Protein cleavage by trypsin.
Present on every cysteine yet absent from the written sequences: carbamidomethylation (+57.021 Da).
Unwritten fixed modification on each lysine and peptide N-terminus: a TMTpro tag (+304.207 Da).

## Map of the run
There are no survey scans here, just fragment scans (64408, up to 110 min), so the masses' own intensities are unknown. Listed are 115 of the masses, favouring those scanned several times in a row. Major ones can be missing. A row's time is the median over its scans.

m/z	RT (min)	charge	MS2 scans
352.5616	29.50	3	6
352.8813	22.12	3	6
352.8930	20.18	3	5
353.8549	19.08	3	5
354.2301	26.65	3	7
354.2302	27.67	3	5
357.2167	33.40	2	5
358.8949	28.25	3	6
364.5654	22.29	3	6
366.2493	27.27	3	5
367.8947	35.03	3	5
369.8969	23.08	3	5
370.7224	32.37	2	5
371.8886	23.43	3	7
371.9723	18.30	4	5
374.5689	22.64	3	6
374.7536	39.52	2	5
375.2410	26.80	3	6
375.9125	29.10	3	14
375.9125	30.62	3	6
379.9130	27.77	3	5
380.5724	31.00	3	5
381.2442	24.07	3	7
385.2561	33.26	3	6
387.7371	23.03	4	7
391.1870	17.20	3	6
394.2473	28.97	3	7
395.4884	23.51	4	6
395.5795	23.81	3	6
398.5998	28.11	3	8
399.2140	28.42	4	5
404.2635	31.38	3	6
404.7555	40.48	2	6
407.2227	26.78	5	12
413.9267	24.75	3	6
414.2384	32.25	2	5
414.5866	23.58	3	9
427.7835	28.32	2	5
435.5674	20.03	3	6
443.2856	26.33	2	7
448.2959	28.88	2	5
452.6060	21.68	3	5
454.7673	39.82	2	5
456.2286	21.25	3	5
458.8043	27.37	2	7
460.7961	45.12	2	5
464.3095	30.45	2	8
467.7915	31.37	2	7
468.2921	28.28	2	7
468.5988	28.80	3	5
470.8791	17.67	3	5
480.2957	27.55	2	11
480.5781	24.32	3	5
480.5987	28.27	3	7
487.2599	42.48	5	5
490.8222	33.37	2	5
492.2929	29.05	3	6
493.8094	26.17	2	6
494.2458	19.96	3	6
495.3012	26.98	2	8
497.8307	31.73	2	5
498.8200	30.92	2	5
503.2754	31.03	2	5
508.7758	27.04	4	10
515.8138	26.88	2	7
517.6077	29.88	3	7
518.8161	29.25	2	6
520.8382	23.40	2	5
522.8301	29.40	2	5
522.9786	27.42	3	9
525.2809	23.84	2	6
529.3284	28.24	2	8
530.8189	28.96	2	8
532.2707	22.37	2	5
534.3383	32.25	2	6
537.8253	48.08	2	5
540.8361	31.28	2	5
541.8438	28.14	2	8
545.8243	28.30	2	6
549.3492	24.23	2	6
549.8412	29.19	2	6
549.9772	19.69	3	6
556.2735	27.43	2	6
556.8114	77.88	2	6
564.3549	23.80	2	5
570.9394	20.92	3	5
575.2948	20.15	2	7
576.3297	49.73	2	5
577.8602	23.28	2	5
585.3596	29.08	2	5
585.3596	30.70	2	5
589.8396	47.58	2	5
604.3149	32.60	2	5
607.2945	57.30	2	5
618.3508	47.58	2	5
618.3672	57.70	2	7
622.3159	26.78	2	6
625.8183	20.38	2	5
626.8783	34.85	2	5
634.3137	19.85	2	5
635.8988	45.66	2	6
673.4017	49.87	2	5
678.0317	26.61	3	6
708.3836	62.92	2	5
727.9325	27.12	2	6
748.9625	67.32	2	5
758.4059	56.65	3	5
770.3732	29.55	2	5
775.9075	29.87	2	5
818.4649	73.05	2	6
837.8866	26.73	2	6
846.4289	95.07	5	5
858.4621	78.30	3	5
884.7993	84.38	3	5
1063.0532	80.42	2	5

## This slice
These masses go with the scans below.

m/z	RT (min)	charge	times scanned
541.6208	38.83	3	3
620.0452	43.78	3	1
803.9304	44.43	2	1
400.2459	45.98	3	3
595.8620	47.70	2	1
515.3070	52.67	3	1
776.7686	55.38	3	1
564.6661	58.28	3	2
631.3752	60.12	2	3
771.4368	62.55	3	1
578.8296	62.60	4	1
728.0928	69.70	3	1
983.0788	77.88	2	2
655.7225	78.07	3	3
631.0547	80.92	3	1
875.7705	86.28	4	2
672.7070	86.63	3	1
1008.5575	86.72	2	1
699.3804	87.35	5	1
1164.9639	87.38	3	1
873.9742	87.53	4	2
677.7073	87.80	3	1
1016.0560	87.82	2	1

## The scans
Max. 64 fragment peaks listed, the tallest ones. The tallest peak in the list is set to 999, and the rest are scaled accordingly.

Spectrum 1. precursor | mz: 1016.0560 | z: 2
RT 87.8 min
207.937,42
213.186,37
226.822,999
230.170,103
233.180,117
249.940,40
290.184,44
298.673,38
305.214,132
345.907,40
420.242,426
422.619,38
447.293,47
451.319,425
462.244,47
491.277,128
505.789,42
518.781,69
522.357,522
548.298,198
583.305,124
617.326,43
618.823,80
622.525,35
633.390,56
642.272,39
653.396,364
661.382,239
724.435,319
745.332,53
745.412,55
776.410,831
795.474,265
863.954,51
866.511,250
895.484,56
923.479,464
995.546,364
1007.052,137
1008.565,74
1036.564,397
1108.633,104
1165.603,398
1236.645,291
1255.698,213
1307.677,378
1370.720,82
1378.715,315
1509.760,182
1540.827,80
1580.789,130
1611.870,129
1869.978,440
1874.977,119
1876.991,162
Annotated peaks: 305.214 is tag ion | 420.242 is b1 | 451.319 is y1 | 491.277 is b2 | 522.357 is y2 | 548.298 is b3 | 633.390 is a4 | 653.396 is y3 | 661.382 is b4 | 724.435 is y4 | 776.410 is b5 | 795.474 is y5 | 866.511 is y6 | 895.484 is a6 | 923.479 is b6 | 995.546 is y7 | 1007.052 is precursor-H2O 2+ | 1008.565 is a7 | 1036.564 is b7 | 1108.633 is y8 | 1165.603 is b8 | 1236.645 is b9 | 1255.698 is y9 | 1307.677 is b10 | 1370.720 is y10 | 1378.715 is b11 | 1509.760 is b12 | 1540.827 is y12 | 1580.789 is b13 | 1611.870 is y13
Ranking:
- DAGLDFIEAAAMAK	0.99

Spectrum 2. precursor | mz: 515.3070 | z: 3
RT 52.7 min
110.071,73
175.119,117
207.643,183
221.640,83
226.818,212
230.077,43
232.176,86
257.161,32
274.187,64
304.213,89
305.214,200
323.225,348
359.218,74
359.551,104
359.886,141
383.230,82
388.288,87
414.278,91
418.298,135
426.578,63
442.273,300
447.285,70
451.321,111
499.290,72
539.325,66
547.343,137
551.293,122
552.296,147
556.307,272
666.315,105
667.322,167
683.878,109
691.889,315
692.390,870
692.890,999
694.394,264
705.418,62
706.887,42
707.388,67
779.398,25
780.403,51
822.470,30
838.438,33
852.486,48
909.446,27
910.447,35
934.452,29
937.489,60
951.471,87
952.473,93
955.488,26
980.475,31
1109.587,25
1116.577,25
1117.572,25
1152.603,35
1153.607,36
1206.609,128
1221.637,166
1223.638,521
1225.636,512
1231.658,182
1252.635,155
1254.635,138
Annotated peaks: 304.213 is y2 2+ | 305.214 is tag ion | 418.298 is b1 | 451.321 is y1 | 499.290 is y5 2+ | 547.343 is b2 | 705.418 is y3-NH3 | 822.470 is b4 | 852.486 is y4-NH3 | 937.489 is b5 | 1109.587 is y6-NH3
Ranking:
- IEQFDRK	0.90

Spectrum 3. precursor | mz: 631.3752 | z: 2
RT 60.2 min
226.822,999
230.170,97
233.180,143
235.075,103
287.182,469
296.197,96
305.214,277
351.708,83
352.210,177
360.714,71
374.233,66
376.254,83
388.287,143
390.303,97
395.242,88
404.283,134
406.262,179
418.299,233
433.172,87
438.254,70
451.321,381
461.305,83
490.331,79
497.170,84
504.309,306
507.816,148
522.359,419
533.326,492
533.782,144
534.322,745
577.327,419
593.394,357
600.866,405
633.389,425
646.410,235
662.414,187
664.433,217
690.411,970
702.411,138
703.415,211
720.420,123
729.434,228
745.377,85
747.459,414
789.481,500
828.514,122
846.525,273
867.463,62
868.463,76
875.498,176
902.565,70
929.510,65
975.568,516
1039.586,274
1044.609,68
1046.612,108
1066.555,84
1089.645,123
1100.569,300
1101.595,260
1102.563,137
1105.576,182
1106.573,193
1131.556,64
Annotated peaks: nothing assigned
Ranking: no confident match

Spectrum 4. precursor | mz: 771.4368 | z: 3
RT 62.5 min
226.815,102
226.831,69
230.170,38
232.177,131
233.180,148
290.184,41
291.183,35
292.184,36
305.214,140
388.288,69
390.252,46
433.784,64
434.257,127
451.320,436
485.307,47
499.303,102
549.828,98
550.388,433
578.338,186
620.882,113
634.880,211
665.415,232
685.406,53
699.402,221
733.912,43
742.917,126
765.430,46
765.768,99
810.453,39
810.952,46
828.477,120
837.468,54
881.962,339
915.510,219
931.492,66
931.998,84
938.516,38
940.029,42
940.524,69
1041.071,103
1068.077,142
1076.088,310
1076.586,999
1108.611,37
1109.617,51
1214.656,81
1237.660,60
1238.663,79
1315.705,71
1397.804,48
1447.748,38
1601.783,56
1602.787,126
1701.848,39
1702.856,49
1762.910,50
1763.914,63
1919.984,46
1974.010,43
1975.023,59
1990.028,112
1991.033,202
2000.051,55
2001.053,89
Annotated peaks: 305.214 is tag ion | 433.784 is b2 2+ | 434.257 is b1 | 451.320 is y1 | 499.303 is b3 2+ | 549.828 is b4 2+ | 550.388 is y2 | 578.338 is b5 2+ | 634.880 is b6 2+ | 665.415 is y3 | 699.402 is b7 2+ | 733.912 is b8-H2O 2+ | 742.917 is b8 2+ | 765.430 is precursor-H2O 3+ | 765.768 is precursor-NH3 3+ | 828.477 is y4 | 881.962 is b10 2+ | 915.510 is y5 | 931.492 is b11 2+ | 931.998 is b11 2+ isotope | 940.029 is y11 2+ | 940.524 is y11 2+ isotope | 1214.656 is y8 | 1315.705 is y9 | 1397.804 is b7 | 1762.910 is b10 | 1763.914 is b10 isotope
Ranking:
- EKMTGLESYDVK	0.99

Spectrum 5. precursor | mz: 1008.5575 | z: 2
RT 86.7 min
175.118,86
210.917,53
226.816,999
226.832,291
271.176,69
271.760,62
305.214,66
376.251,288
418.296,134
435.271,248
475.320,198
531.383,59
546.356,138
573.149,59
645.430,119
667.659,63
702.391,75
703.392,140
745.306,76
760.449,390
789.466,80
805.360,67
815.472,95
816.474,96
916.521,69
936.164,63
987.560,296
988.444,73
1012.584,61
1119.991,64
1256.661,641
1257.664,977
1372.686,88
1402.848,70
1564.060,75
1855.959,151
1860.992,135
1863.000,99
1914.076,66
Annotated peaks: 175.118 is y1 | 271.176 is y2-NH3 | 305.214 is tag ion | 376.251 is b1 | 435.271 is y3 | 475.320 is b2 | 546.356 is b3 | 645.430 is b4 | 760.449 is b5 | 916.521 is y8 | 987.560 is y9 | 1256.661 is y12 | 1257.664 is y12 isotope
Ranking:
- AVAVDPGDAGPVIDFLR	0.99

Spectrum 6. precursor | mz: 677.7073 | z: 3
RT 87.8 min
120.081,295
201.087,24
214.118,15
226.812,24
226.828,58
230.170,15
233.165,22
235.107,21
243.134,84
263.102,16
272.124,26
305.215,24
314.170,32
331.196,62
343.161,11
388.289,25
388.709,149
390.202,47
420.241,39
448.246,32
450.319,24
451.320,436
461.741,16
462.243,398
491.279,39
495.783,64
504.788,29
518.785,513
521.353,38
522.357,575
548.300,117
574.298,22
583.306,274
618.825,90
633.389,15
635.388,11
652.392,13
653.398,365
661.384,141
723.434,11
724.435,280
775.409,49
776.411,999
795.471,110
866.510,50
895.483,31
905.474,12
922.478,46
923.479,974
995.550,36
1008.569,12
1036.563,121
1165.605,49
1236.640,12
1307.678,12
The same neutral mass as scan 1, at another charge and at about the same time. The peaks in common include that scan's b10, y1, y2, y3, y4, y5, y6 and y7.
Annotated peaks: 120.081 is Imm-F | 201.087 is internal EA | 214.118 is internal AAA | 235.107 is internal DF-CO | 243.134 is internal IE | 263.102 is internal DF | 272.124 is internal EAA | 305.215 is tag ion | 314.170 is internal IEA | 343.161 is internal EAAA | 390.202 is internal FIE | 420.241 is b1 | 451.320 is y1 | 491.279 is b2 | 522.357 is y2 | 548.300 is b3 | 633.389 is a4 | 635.388 is y3-H2O | 653.398 is y3 | 661.384 is b4 | 724.435 is y4 | 776.411 is b5 | 795.471 is y5 | 866.510 is y6 | 895.483 is a6 | 905.474 is b6-H2O | 923.479 is b6 | 995.550 is y7 | 1008.569 is a7 | 1036.563 is b7 | 1165.605 is b8 | 1236.640 is b9 | 1307.678 is b10
Ranking:
- DAGLDFIEAAAMAK	0.99

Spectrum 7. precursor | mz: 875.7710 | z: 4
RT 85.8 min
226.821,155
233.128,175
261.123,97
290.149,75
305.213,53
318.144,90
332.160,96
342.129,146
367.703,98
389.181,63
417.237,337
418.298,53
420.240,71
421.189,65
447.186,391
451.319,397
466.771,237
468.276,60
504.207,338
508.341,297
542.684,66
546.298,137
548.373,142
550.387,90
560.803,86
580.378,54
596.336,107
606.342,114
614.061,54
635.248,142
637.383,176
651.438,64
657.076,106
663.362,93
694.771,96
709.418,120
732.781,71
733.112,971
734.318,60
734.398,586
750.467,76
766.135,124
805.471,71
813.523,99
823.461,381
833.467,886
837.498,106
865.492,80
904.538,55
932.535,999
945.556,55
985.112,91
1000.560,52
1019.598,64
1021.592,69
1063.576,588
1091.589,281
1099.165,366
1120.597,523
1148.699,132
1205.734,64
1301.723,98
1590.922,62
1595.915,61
Annotated peaks: 305.213 is tag ion | 342.129 is internal PED | 451.319 is y1 | 508.341 is y2 | 542.684 is b6 3+ | 546.298 is y7 2+ | 580.378 is b7 3+ | 614.061 is b8 3+ | 637.383 is y3 | 657.076 is b9 3+ | 694.771 is b10 3+ | 733.112 is b11 3+ | 750.467 is y4 | 766.135 is b12 3+ | 813.523 is b6 2+ | 865.492 is y5 | 985.112 is b9 2+ | 1091.589 is y7 | 1099.165 is b11 2+ | 1148.699 is b12 2+
Ranking:
- KIKDLDITELDVLPEDLEGK	0.98
Likely co-fragmented peptide: YQLNPQGMDTSNMDVFVQQYADTVK, 4+, precursor 875.94. Ions: 550.387 is y2 | 596.336 is b2 | 651.438 is y3 | 709.418 is b3 | 823.461 is b4 | 837.498 is y5 | 1000.560 is y6

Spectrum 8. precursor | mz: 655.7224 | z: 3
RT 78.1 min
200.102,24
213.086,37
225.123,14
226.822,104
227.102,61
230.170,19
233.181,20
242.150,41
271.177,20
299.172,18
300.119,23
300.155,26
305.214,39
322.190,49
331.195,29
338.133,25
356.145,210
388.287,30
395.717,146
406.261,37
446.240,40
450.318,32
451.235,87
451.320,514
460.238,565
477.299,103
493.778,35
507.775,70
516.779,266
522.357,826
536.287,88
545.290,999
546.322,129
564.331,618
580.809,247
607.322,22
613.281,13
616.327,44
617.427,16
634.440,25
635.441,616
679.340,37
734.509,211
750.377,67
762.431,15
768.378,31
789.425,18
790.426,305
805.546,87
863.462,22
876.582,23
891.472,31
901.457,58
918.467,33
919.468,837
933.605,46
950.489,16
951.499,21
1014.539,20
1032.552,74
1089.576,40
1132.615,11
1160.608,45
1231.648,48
Annotated peaks: 200.102 is internal GAA | 227.102 is internal PE | 242.150 is internal IGA | 299.172 is internal GAAV | 300.155 is internal EIG | 305.214 is tag ion | 338.133 is internal PEE-H2O | 356.145 is internal PEE | 406.261 is b1 | 451.320 is y1 | 477.299 is b2 | 522.357 is y2 | 546.322 is b3-H2O | 564.331 is b3 | 617.427 is y3-H2O | 635.441 is y3 | 734.509 is y4 | 762.431 is a5 | 790.426 is b5 | 805.546 is y5 | 876.582 is y6 | 891.472 is a6 | 901.457 is b6-H2O | 919.468 is b6 | 933.605 is y7 | 1014.539 is b7-H2O | 1032.552 is b7 | 1089.576 is b8 | 1132.615 is a9 | 1160.608 is b9 | 1231.648 is b10
Ranking:
- TASPEEIGAAVLAK	0.99

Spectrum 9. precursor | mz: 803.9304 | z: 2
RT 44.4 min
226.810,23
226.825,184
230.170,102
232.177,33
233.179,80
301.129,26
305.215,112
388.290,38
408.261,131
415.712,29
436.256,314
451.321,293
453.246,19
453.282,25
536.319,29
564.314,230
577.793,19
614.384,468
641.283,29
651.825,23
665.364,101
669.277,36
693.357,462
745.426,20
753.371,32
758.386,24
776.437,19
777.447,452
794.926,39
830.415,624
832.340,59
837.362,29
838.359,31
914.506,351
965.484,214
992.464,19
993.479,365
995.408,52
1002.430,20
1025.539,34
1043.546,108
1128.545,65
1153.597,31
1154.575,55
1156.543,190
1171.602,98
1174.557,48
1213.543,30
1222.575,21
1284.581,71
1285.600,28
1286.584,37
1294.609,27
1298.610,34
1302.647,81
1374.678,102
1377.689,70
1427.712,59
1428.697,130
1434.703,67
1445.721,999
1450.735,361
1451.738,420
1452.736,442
Annotated peaks: 301.129 is internal HY | 305.215 is tag ion | 408.261 is a1 | 415.712 is b4 2+ | 436.256 is b1 | 451.321 is y1 | 536.319 is a2 | 564.314 is b2 | 577.793 is y6-NH3 2+ | 614.384 is y2 | 665.364 is a3 | 693.357 is b3 | 777.447 is y3 | 794.926 is precursor-H2O 2+ | 830.415 is b4 | 914.506 is y4 | 965.484 is a5 | 993.479 is b5 | 1025.539 is y5-H2O | 1043.546 is y5 | 1128.545 is a6 | 1153.597 is y6-H2O | 1154.575 is y6-NH3 | 1156.543 is b6 | 1171.602 is y6
Ranking:
- MQEHYYK	0.99

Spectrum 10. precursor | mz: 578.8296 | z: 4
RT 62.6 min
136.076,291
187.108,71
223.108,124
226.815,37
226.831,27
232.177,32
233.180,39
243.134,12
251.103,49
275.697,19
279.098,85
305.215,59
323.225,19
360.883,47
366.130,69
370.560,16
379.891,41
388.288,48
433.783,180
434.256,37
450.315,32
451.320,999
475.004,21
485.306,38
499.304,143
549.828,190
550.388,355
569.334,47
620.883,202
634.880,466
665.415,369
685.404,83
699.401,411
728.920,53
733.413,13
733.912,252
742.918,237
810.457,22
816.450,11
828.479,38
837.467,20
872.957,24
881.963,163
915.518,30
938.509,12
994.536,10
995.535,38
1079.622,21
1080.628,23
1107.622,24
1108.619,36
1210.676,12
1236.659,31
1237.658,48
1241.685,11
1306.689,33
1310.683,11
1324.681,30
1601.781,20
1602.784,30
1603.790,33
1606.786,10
Same neutral mass as scan 4, in a different charge state and at about the same time. The peaks in common include that scan's b7 2+, b8 2+, b10 2+, y1, y2, y3, y4 and y5.
Annotated peaks: 136.076 is Imm-Y | 223.108 is internal SY-CO | 243.134 is internal LE | 251.103 is internal SY | 275.697 is y2 2+ | 279.098 is internal YD | 305.215 is tag ion | 366.130 is internal SYD | 433.783 is b2 2+ | 434.256 is b1 | 451.320 is y1 | 499.304 is b3 2+ | 549.828 is b4 2+ | 550.388 is y2 | 569.334 is b5-H2O 2+ | 634.880 is b6 2+ | 665.415 is y3 | 699.401 is b7 2+ | 733.912 is b8-H2O 2+ | 742.918 is b8 2+ | 828.479 is y4 | 872.957 is b10-H2O 2+ | 881.963 is b10 2+ | 915.518 is y5 | 1080.628 is b4-H2O
Ranking:
- EKMTGLESYDVK	0.99

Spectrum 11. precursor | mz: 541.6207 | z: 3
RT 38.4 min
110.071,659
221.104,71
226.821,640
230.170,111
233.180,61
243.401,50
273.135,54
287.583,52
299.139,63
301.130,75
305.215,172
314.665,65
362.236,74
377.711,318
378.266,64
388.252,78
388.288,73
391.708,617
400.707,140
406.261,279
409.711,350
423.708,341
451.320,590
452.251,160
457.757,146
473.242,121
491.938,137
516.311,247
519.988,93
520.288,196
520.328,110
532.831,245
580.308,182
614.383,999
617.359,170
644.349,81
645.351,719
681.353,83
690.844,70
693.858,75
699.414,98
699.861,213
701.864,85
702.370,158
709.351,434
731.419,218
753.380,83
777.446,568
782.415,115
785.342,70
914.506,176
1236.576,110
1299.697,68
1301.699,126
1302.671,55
Compared with scan 9, the neutral mass is about 15.99 Da heavier. Shared peaks include scan 9's y1, y2, y3 and y4. Shifted by that mass, divided by the ion's charge: that scan's b1 to 452.251, b2 to 580.308, b3 to 709.351, b4 2+ to 423.708.
Annotated peaks: 110.071 is Imm-H | 305.215 is tag ion | 423.708 is b4 2+ | 451.320 is y1 | 452.251 is b1 | 457.757 is y4 2+ | 516.311 is b2-CH4SO | 520.288 is precursor-CH4SO 3+ | 580.308 is b2 | 614.383 is y2 | 645.351 is b3-CH4SO | 681.353 is a3 | 709.351 is b3 | 777.446 is y3 | 782.415 is b4-CH4SO | 914.506 is y4
Ranking:
- M[Oxidation]QEHYYK	0.99

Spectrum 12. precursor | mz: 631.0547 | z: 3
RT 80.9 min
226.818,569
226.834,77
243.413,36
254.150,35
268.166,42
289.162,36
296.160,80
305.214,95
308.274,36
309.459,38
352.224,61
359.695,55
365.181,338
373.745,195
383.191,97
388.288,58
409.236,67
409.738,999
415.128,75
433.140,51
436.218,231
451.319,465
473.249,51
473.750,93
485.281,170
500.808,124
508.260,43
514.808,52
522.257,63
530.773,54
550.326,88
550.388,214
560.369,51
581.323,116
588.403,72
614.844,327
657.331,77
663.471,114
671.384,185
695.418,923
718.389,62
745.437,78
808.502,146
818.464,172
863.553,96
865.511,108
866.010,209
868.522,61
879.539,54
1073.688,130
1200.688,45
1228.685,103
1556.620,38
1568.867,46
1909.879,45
Annotated peaks: 305.214 is tag ion | 352.224 is b3 2+ | 409.738 is b4 2+ | 451.319 is y1 | 514.808 is b6 2+ | 550.326 is b7 2+ | 550.388 is y2 | 614.844 is b8 2+ | 663.471 is y3 | 671.384 is b9 2+ | 818.464 is b4 | 863.553 is y5 | 1073.688 is y7 | 1200.688 is a8 | 1228.685 is b8
Ranking:
- RLQ[Deamidated]DPLAELVK	0.95

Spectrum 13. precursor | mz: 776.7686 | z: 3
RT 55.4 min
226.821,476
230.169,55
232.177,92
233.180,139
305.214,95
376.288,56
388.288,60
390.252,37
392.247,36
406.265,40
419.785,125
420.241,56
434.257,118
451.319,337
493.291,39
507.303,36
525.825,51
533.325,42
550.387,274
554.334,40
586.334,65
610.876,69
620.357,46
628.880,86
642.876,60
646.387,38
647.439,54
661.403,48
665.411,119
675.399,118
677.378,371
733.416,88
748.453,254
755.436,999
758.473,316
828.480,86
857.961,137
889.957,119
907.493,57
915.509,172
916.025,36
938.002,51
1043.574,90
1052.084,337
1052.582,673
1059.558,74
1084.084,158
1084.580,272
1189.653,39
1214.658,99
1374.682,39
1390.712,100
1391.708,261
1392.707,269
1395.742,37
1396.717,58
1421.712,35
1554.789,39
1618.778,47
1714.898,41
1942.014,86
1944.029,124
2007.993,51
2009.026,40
Against scan 10, the neutral mass is about 15.99 Da heavier. Shared peaks include scan 10's b1, y1, y2, y3, y4 and y5. Moved by the same mass, divided by the ion's charge: scan 10's b3 2+ to 507.303, b6 2+ to 642.876, b10 2+ to 889.957.
Annotated peaks: 305.214 is tag ion | 406.265 is a1 | 434.257 is b1 | 451.319 is y1 | 507.303 is b3 2+ | 550.387 is y2 | 586.334 is b5 2+ | 642.876 is b6 2+ | 665.411 is y3 | 755.436 is precursor-CH4SO 3+ | 828.480 is y4 | 889.957 is b10 2+ | 915.509 is y5 | 1214.658 is y8
Ranking:
- EKM[Oxidation]TGLESYDVK	0.99

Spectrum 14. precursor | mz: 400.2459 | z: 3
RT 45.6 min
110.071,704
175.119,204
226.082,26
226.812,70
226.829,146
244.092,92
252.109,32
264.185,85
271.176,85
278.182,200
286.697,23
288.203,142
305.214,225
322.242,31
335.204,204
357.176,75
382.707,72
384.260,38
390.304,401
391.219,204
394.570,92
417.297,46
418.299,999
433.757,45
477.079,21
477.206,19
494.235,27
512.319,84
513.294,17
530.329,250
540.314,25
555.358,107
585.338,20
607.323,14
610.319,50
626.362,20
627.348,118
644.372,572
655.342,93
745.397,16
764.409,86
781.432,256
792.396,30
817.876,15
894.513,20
Annotated peaks: 110.071 is Imm-H | 175.119 is y1 | 226.082 is internal NE-H2O | 244.092 is internal NE | 252.109 is internal HN | 271.176 is y2-NH3 | 278.182 is b2 2+ | 288.203 is y2 | 305.214 is tag ion | 335.204 is b3 2+ | 357.176 is internal NEL | 382.707 is y6-NH3 2+ | 384.260 is y3-NH3 | 390.304 is a1 | 391.219 is y6 2+ | 394.570 is precursor-NH3 3+ | 418.299 is b1 | 494.235 is internal HNEL | 512.319 is y4-H2O | 530.329 is y4 | 555.358 is b2 | 626.362 is y5-H2O | 627.348 is y5-NH3 | 644.372 is y5 | 764.409 is y6-NH3 | 781.432 is y6
Ranking:
- IHNELIR	0.98

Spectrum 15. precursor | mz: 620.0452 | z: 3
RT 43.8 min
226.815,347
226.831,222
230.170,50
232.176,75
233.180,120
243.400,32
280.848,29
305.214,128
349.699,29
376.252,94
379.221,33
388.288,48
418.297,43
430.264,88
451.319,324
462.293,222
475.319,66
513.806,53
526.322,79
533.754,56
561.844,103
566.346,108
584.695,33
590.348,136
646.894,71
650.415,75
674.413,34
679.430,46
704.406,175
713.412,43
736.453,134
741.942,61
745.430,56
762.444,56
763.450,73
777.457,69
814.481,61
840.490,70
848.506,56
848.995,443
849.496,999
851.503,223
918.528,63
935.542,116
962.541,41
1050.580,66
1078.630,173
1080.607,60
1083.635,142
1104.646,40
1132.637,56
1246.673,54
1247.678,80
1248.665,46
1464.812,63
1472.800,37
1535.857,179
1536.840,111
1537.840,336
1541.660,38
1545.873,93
Annotated peaks: 305.214 is tag ion | 376.252 is b1 | 451.319 is y1 | 462.293 is b3 2+ | 526.322 is b4 2+ | 561.844 is b5 2+ | 566.346 is y2 | 590.348 is b6 2+ | 646.894 is b7 2+ | 679.430 is y3 | 704.406 is b8 2+ | 736.453 is y4 | 741.942 is y8 2+ | 918.528 is y6-NH3 | 935.542 is y6 | 1050.580 is y7
Ranking:
- AKDQAGIDK	0.99

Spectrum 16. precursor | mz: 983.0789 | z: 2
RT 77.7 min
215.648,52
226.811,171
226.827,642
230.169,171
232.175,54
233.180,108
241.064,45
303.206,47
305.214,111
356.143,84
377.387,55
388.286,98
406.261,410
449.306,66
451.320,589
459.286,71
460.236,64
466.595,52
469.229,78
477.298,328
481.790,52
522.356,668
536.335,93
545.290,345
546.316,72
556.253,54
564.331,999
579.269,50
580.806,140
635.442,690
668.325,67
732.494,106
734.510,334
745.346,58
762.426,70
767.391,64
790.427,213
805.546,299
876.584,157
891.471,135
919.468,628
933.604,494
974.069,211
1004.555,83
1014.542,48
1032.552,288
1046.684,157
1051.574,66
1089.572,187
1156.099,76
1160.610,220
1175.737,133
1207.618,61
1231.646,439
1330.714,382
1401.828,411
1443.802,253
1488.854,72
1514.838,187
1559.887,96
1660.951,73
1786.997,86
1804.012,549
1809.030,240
Same neutral mass as scan 8, at another charge and at about the same time. The peaks in common include scan 8's b10, y1, y2, y3, y4, y5, y6 and y7.
Annotated peaks: 305.214 is tag ion | 356.143 is internal PEE | 406.261 is b1 | 449.306 is a2 | 451.320 is y1 | 459.286 is b2-H2O | 469.229 is internal PEEI | 477.298 is b2 | 522.356 is y2 | 536.335 is a3 | 546.316 is b3-H2O | 564.331 is b3 | 635.442 is y3 | 734.510 is y4 | 762.426 is a5 | 790.427 is b5 | 805.546 is y5 | 876.584 is y6 | 891.471 is a6 | 919.468 is b6 | 933.604 is y7 | 974.069 is precursor-H2O 2+ | 1004.555 is a7 | 1014.542 is b7-H2O | 1032.552 is b7 | 1046.684 is y8 | 1089.572 is b8 | 1160.610 is b9 | 1175.737 is y9 | 1231.646 is b10 | 1330.714 is b11 | 1401.828 is y11 | 1443.802 is b12 | 1488.854 is y12 | 1514.838 is b13 | 1559.887 is y13
Ranking:
- TASPEEIGAAVLAK	0.99

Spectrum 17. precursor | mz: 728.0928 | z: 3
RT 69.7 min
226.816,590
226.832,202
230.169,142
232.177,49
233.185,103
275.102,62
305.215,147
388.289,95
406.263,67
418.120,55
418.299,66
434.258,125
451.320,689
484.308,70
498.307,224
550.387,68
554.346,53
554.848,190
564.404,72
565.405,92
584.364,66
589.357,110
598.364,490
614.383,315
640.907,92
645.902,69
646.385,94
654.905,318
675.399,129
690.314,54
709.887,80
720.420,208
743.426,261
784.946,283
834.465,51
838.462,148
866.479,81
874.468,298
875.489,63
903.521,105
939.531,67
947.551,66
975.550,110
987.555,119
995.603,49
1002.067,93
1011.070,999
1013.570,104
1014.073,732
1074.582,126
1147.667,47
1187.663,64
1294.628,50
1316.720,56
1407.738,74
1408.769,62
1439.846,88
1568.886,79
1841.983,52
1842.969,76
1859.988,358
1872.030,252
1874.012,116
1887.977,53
Annotated peaks: 305.215 is tag ion | 406.263 is a1 | 434.258 is b1 | 451.320 is y1 | 498.307 is b3 2+ | 554.848 is b4 2+ | 589.357 is b5-H2O 2+ | 598.364 is b5 2+ | 614.383 is y2 | 645.902 is b6-H2O 2+ | 654.905 is b6 2+ | 720.420 is b7 2+ | 743.426 is y3 | 784.946 is b8 2+ | 866.479 is b9 2+ | 874.468 is y4 | 987.555 is y5 | 995.603 is b3 | 1074.582 is y6 | 1187.663 is y7 | 1316.720 is y8 | 1439.846 is b7 | 1568.886 is b8
Ranking:
- EKELSLMEYK	0.99

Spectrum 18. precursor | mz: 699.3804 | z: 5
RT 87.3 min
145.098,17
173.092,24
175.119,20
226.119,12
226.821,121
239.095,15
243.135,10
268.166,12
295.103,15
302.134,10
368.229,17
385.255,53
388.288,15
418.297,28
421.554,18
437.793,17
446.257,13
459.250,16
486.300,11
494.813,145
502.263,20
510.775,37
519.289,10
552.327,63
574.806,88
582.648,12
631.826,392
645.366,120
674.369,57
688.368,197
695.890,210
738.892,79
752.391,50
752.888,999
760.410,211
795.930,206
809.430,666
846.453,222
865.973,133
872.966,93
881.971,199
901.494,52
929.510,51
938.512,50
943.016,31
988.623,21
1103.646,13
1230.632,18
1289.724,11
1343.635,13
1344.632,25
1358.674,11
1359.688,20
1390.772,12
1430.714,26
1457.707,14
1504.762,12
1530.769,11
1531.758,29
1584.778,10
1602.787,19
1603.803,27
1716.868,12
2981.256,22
Annotated peaks: 145.098 is internal AT-CO | 173.092 is internal AT | 175.119 is y1 | 243.135 is internal LE | 302.134 is internal TAE | 368.229 is y3-NH3 | 385.255 is y3 | 418.297 is b1 | 437.793 is y5 2+ | 446.257 is b5 2+ | 486.300 is y6-NH3 2+ | 494.813 is y6 2+ | 502.263 is b6-NH3 2+ | 510.775 is b6 2+ | 552.327 is y7 2+ | 574.806 is b7 2+ | 631.826 is b8 2+ | 645.366 is y8 2+ | 688.368 is b9 2+ | 695.890 is y9 2+ | 752.888 is b10 2+ | 760.410 is y10 2+ | 795.930 is y11 2+ | 809.430 is b11 2+ | 846.453 is y12 2+ | 865.973 is b12 2+ | 872.966 is y13-H2O 2+ | 881.971 is y13 2+ | 901.494 is b13 2+ | 929.510 is y14-H2O 2+ | 938.512 is y14 2+ | 943.016 is b14-H2O 2+ | 988.623 is y6 | 1103.646 is y7 | 1289.724 is y8 | 1390.772 is y9 | 1504.762 is b10
Ranking:
- IADRMEQNLELLATAETWDNGKPIR	0.99

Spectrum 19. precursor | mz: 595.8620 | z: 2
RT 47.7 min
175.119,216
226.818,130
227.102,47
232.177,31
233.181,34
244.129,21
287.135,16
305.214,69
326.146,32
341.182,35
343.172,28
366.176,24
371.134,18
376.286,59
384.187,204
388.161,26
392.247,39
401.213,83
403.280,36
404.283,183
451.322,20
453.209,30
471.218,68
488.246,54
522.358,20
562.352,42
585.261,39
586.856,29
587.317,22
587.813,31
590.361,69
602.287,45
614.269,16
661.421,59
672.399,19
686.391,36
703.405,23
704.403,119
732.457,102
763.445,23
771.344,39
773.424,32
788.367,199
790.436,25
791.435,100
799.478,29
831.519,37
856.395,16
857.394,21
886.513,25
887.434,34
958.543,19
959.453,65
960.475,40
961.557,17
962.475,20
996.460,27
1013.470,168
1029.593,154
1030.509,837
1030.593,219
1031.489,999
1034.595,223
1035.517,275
Annotated peaks: 175.119 is y1 | 305.214 is tag ion | 343.172 is y3-NH3 | 392.247 is b1 | 562.352 is b3 | 586.856 is precursor-H2O 2+ | 661.421 is b4 | 686.391 is y7 | 732.457 is b5 | 799.478 is y8 | 831.519 is b6
Ranking:
- SIGVAVGQR	0.90
Likely co-fragmented peptide: VWNSPER, 2+, precursor 596.33. Ions: 401.213 is y3 | 488.246 is y4 | 590.361 is b2 | 602.287 is y5 | 704.403 is b3 | 788.367 is y6 | 791.435 is b4

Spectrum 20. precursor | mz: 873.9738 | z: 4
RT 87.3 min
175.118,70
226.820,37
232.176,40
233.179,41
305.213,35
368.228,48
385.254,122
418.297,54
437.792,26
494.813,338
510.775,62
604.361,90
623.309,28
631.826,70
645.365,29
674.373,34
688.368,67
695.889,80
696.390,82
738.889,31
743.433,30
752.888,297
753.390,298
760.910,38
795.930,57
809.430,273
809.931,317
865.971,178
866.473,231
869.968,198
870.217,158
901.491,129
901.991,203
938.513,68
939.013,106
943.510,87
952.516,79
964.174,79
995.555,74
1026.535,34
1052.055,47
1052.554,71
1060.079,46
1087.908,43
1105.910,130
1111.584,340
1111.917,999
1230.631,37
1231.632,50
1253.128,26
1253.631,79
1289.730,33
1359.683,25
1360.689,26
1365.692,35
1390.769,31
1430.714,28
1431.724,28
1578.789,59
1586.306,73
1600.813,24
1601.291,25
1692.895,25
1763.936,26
Same neutral mass as scan 18, in a different charge state and at about the same time. The peaks in common include that scan's y5 2+, y6 2+, y8, y8 2+, y9, y9 2+, y11 2+ and y14 2+.
Annotated peaks: 175.118 is y1 | 305.213 is tag ion | 368.228 is y3-NH3 | 385.254 is y3 | 418.297 is b1 | 437.792 is y5 2+ | 494.813 is y6 2+ | 510.775 is b6 2+ | 604.361 is b3 | 623.309 is b8-NH3 2+ | 631.826 is b8 2+ | 645.365 is y8 2+ | 688.368 is b9 2+ | 695.889 is y9 2+ | 696.390 is y9 2+ isotope | 743.433 is b4-NH3 | 752.888 is b10 2+ | 753.390 is b10 2+ isotope | 795.930 is y11 2+ | 809.430 is b11 2+ | 809.931 is b11 2+ isotope | 865.971 is b12 2+ | 866.473 is b12 2+ isotope | 901.491 is b13 2+ | 901.991 is b13 2+ isotope | 938.513 is y14 2+ | 939.013 is y14 2+ isotope | 943.510 is b14-NH3 2+ | 1052.055 is b16 2+ | 1052.554 is b16 2+ isotope | 1253.128 is b19 2+ | 1289.730 is y8 | 1390.769 is y9 | 1600.813 is b11-NH3
Ranking:
- IADRMEQNLELLATAETWDNGKPIR	0.99

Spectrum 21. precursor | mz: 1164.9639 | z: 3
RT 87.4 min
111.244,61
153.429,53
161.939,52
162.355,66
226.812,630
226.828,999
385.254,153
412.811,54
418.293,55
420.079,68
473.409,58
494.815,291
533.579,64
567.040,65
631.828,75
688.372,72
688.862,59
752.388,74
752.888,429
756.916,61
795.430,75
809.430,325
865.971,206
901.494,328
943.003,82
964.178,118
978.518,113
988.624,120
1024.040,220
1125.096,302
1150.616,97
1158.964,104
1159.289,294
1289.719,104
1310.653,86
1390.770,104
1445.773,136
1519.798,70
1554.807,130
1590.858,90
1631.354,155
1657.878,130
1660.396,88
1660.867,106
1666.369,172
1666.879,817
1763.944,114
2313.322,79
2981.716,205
Same neutral mass as scan 20, at another charge and at about the same time. Recurring here: scan 20's b10 2+, b11 2+, b12 2+, b13 2+, y3, y6 2+, y8 and y9.
Annotated peaks: 385.254 is y3 | 418.293 is b1 | 494.815 is y6 2+ | 631.828 is b8 2+ | 688.372 is b9 2+ | 752.888 is b10 2+ | 809.430 is b11 2+ | 865.971 is b12 2+ | 901.494 is b13 2+ | 943.003 is b14-H2O 2+ | 978.518 is b15-H2O 2+ | 988.624 is y6 | 1158.964 is precursor-H2O 3+ | 1159.289 is precursor-NH3 3+ | 1289.719 is y8 | 1390.770 is y9 | 1519.798 is y10 | 1554.807 is b22 2+ | 1590.858 is y11
Ranking:
- IADRMEQNLELLATAETWDNGKPIR	0.99

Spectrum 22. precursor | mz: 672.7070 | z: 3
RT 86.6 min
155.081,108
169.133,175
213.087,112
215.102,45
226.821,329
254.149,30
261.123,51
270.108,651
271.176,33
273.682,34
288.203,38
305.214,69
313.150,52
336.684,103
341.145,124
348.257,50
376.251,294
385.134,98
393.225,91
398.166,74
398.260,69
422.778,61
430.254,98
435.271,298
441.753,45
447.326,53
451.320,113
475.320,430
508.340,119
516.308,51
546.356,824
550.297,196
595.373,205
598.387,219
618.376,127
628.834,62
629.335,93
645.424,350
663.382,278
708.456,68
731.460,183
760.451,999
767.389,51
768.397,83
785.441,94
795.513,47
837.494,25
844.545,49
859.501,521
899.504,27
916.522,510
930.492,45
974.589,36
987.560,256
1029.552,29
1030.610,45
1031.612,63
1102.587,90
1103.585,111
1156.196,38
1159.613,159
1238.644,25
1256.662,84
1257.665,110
Same neutral mass as scan 5, at another charge and at about the same time. Shared peaks include that scan's b2, b3, b4, b5, y3, y8, y9 and y12.
Annotated peaks: 155.081 is internal PG | 213.087 is internal DP | 215.102 is internal VD | 254.149 is internal GPV | 270.108 is internal DPG | 271.176 is y2-NH3 | 288.203 is y2 | 305.214 is tag ion | 341.145 is internal PGDA | 348.257 is a1 | 376.251 is b1 | 385.134 is internal DPGD | 398.166 is internal PGDAG | 430.254 is y7 2+ | 435.271 is y3 | 447.326 is a2 | 475.320 is b2 | 546.356 is b3 | 550.297 is y4 | 628.834 is y12 2+ | 629.335 is y12 2+ isotope | 645.424 is b4 | 663.382 is y5 | 760.451 is b5 | 859.501 is y7 | 899.504 is y8-NH3 | 916.522 is y8 | 987.560 is y9 | 1029.552 is b8 | 1102.587 is y10 | 1103.585 is y10 isotope | 1159.613 is y11 | 1238.644 is y12-H2O | 1256.662 is y12 | 1257.665 is y12 isotope
Ranking:
- AVAVDPGDAGPVIDFLR	0.99

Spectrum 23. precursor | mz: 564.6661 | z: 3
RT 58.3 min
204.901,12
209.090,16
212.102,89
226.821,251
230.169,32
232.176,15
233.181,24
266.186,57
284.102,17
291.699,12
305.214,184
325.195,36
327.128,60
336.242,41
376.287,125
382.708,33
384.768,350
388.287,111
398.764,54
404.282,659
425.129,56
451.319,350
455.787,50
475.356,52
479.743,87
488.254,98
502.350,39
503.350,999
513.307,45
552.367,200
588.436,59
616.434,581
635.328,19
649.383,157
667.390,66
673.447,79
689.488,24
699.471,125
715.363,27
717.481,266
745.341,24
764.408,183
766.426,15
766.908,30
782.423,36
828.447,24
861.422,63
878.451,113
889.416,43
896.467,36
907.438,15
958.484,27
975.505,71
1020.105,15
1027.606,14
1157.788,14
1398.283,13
Annotated peaks: nothing assigned
Ranking: unassigned

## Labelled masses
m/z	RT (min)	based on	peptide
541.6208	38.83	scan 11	M[Oxidation]QEHYYK
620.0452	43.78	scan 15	AKDQAGIDK
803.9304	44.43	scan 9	MQEHYYK
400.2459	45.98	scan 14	IHNELIR
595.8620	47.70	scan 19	SIGVAVGQR
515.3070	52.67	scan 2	IEQFDRK
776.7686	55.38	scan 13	EKM[Oxidation]TGLESYDVK
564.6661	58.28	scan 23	not assigned
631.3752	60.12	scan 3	not assigned
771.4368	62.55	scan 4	EKMTGLESYDVK
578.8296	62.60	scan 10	EKMTGLESYDVK
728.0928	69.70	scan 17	EKELSLMEYK
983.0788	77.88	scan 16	TASPEEIGAAVLAK
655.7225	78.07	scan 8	TASPEEIGAAVLAK
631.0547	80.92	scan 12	RLQ[Deamidated]DPLAELVK
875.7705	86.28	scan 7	KIKDLDITELDVLPEDLEGK
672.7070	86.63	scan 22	AVAVDPGDAGPVIDFLR
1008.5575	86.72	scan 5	AVAVDPGDAGPVIDFLR
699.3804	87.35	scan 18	IADRMEQNLELLATAETWDNGKPIR
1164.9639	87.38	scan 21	IADRMEQNLELLATAETWDNGKPIR
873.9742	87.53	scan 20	IADRMEQNLELLATAETWDNGKPIR
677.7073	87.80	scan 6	DAGLDFIEAAAMAK
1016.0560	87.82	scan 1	DAGLDFIEAAAMAK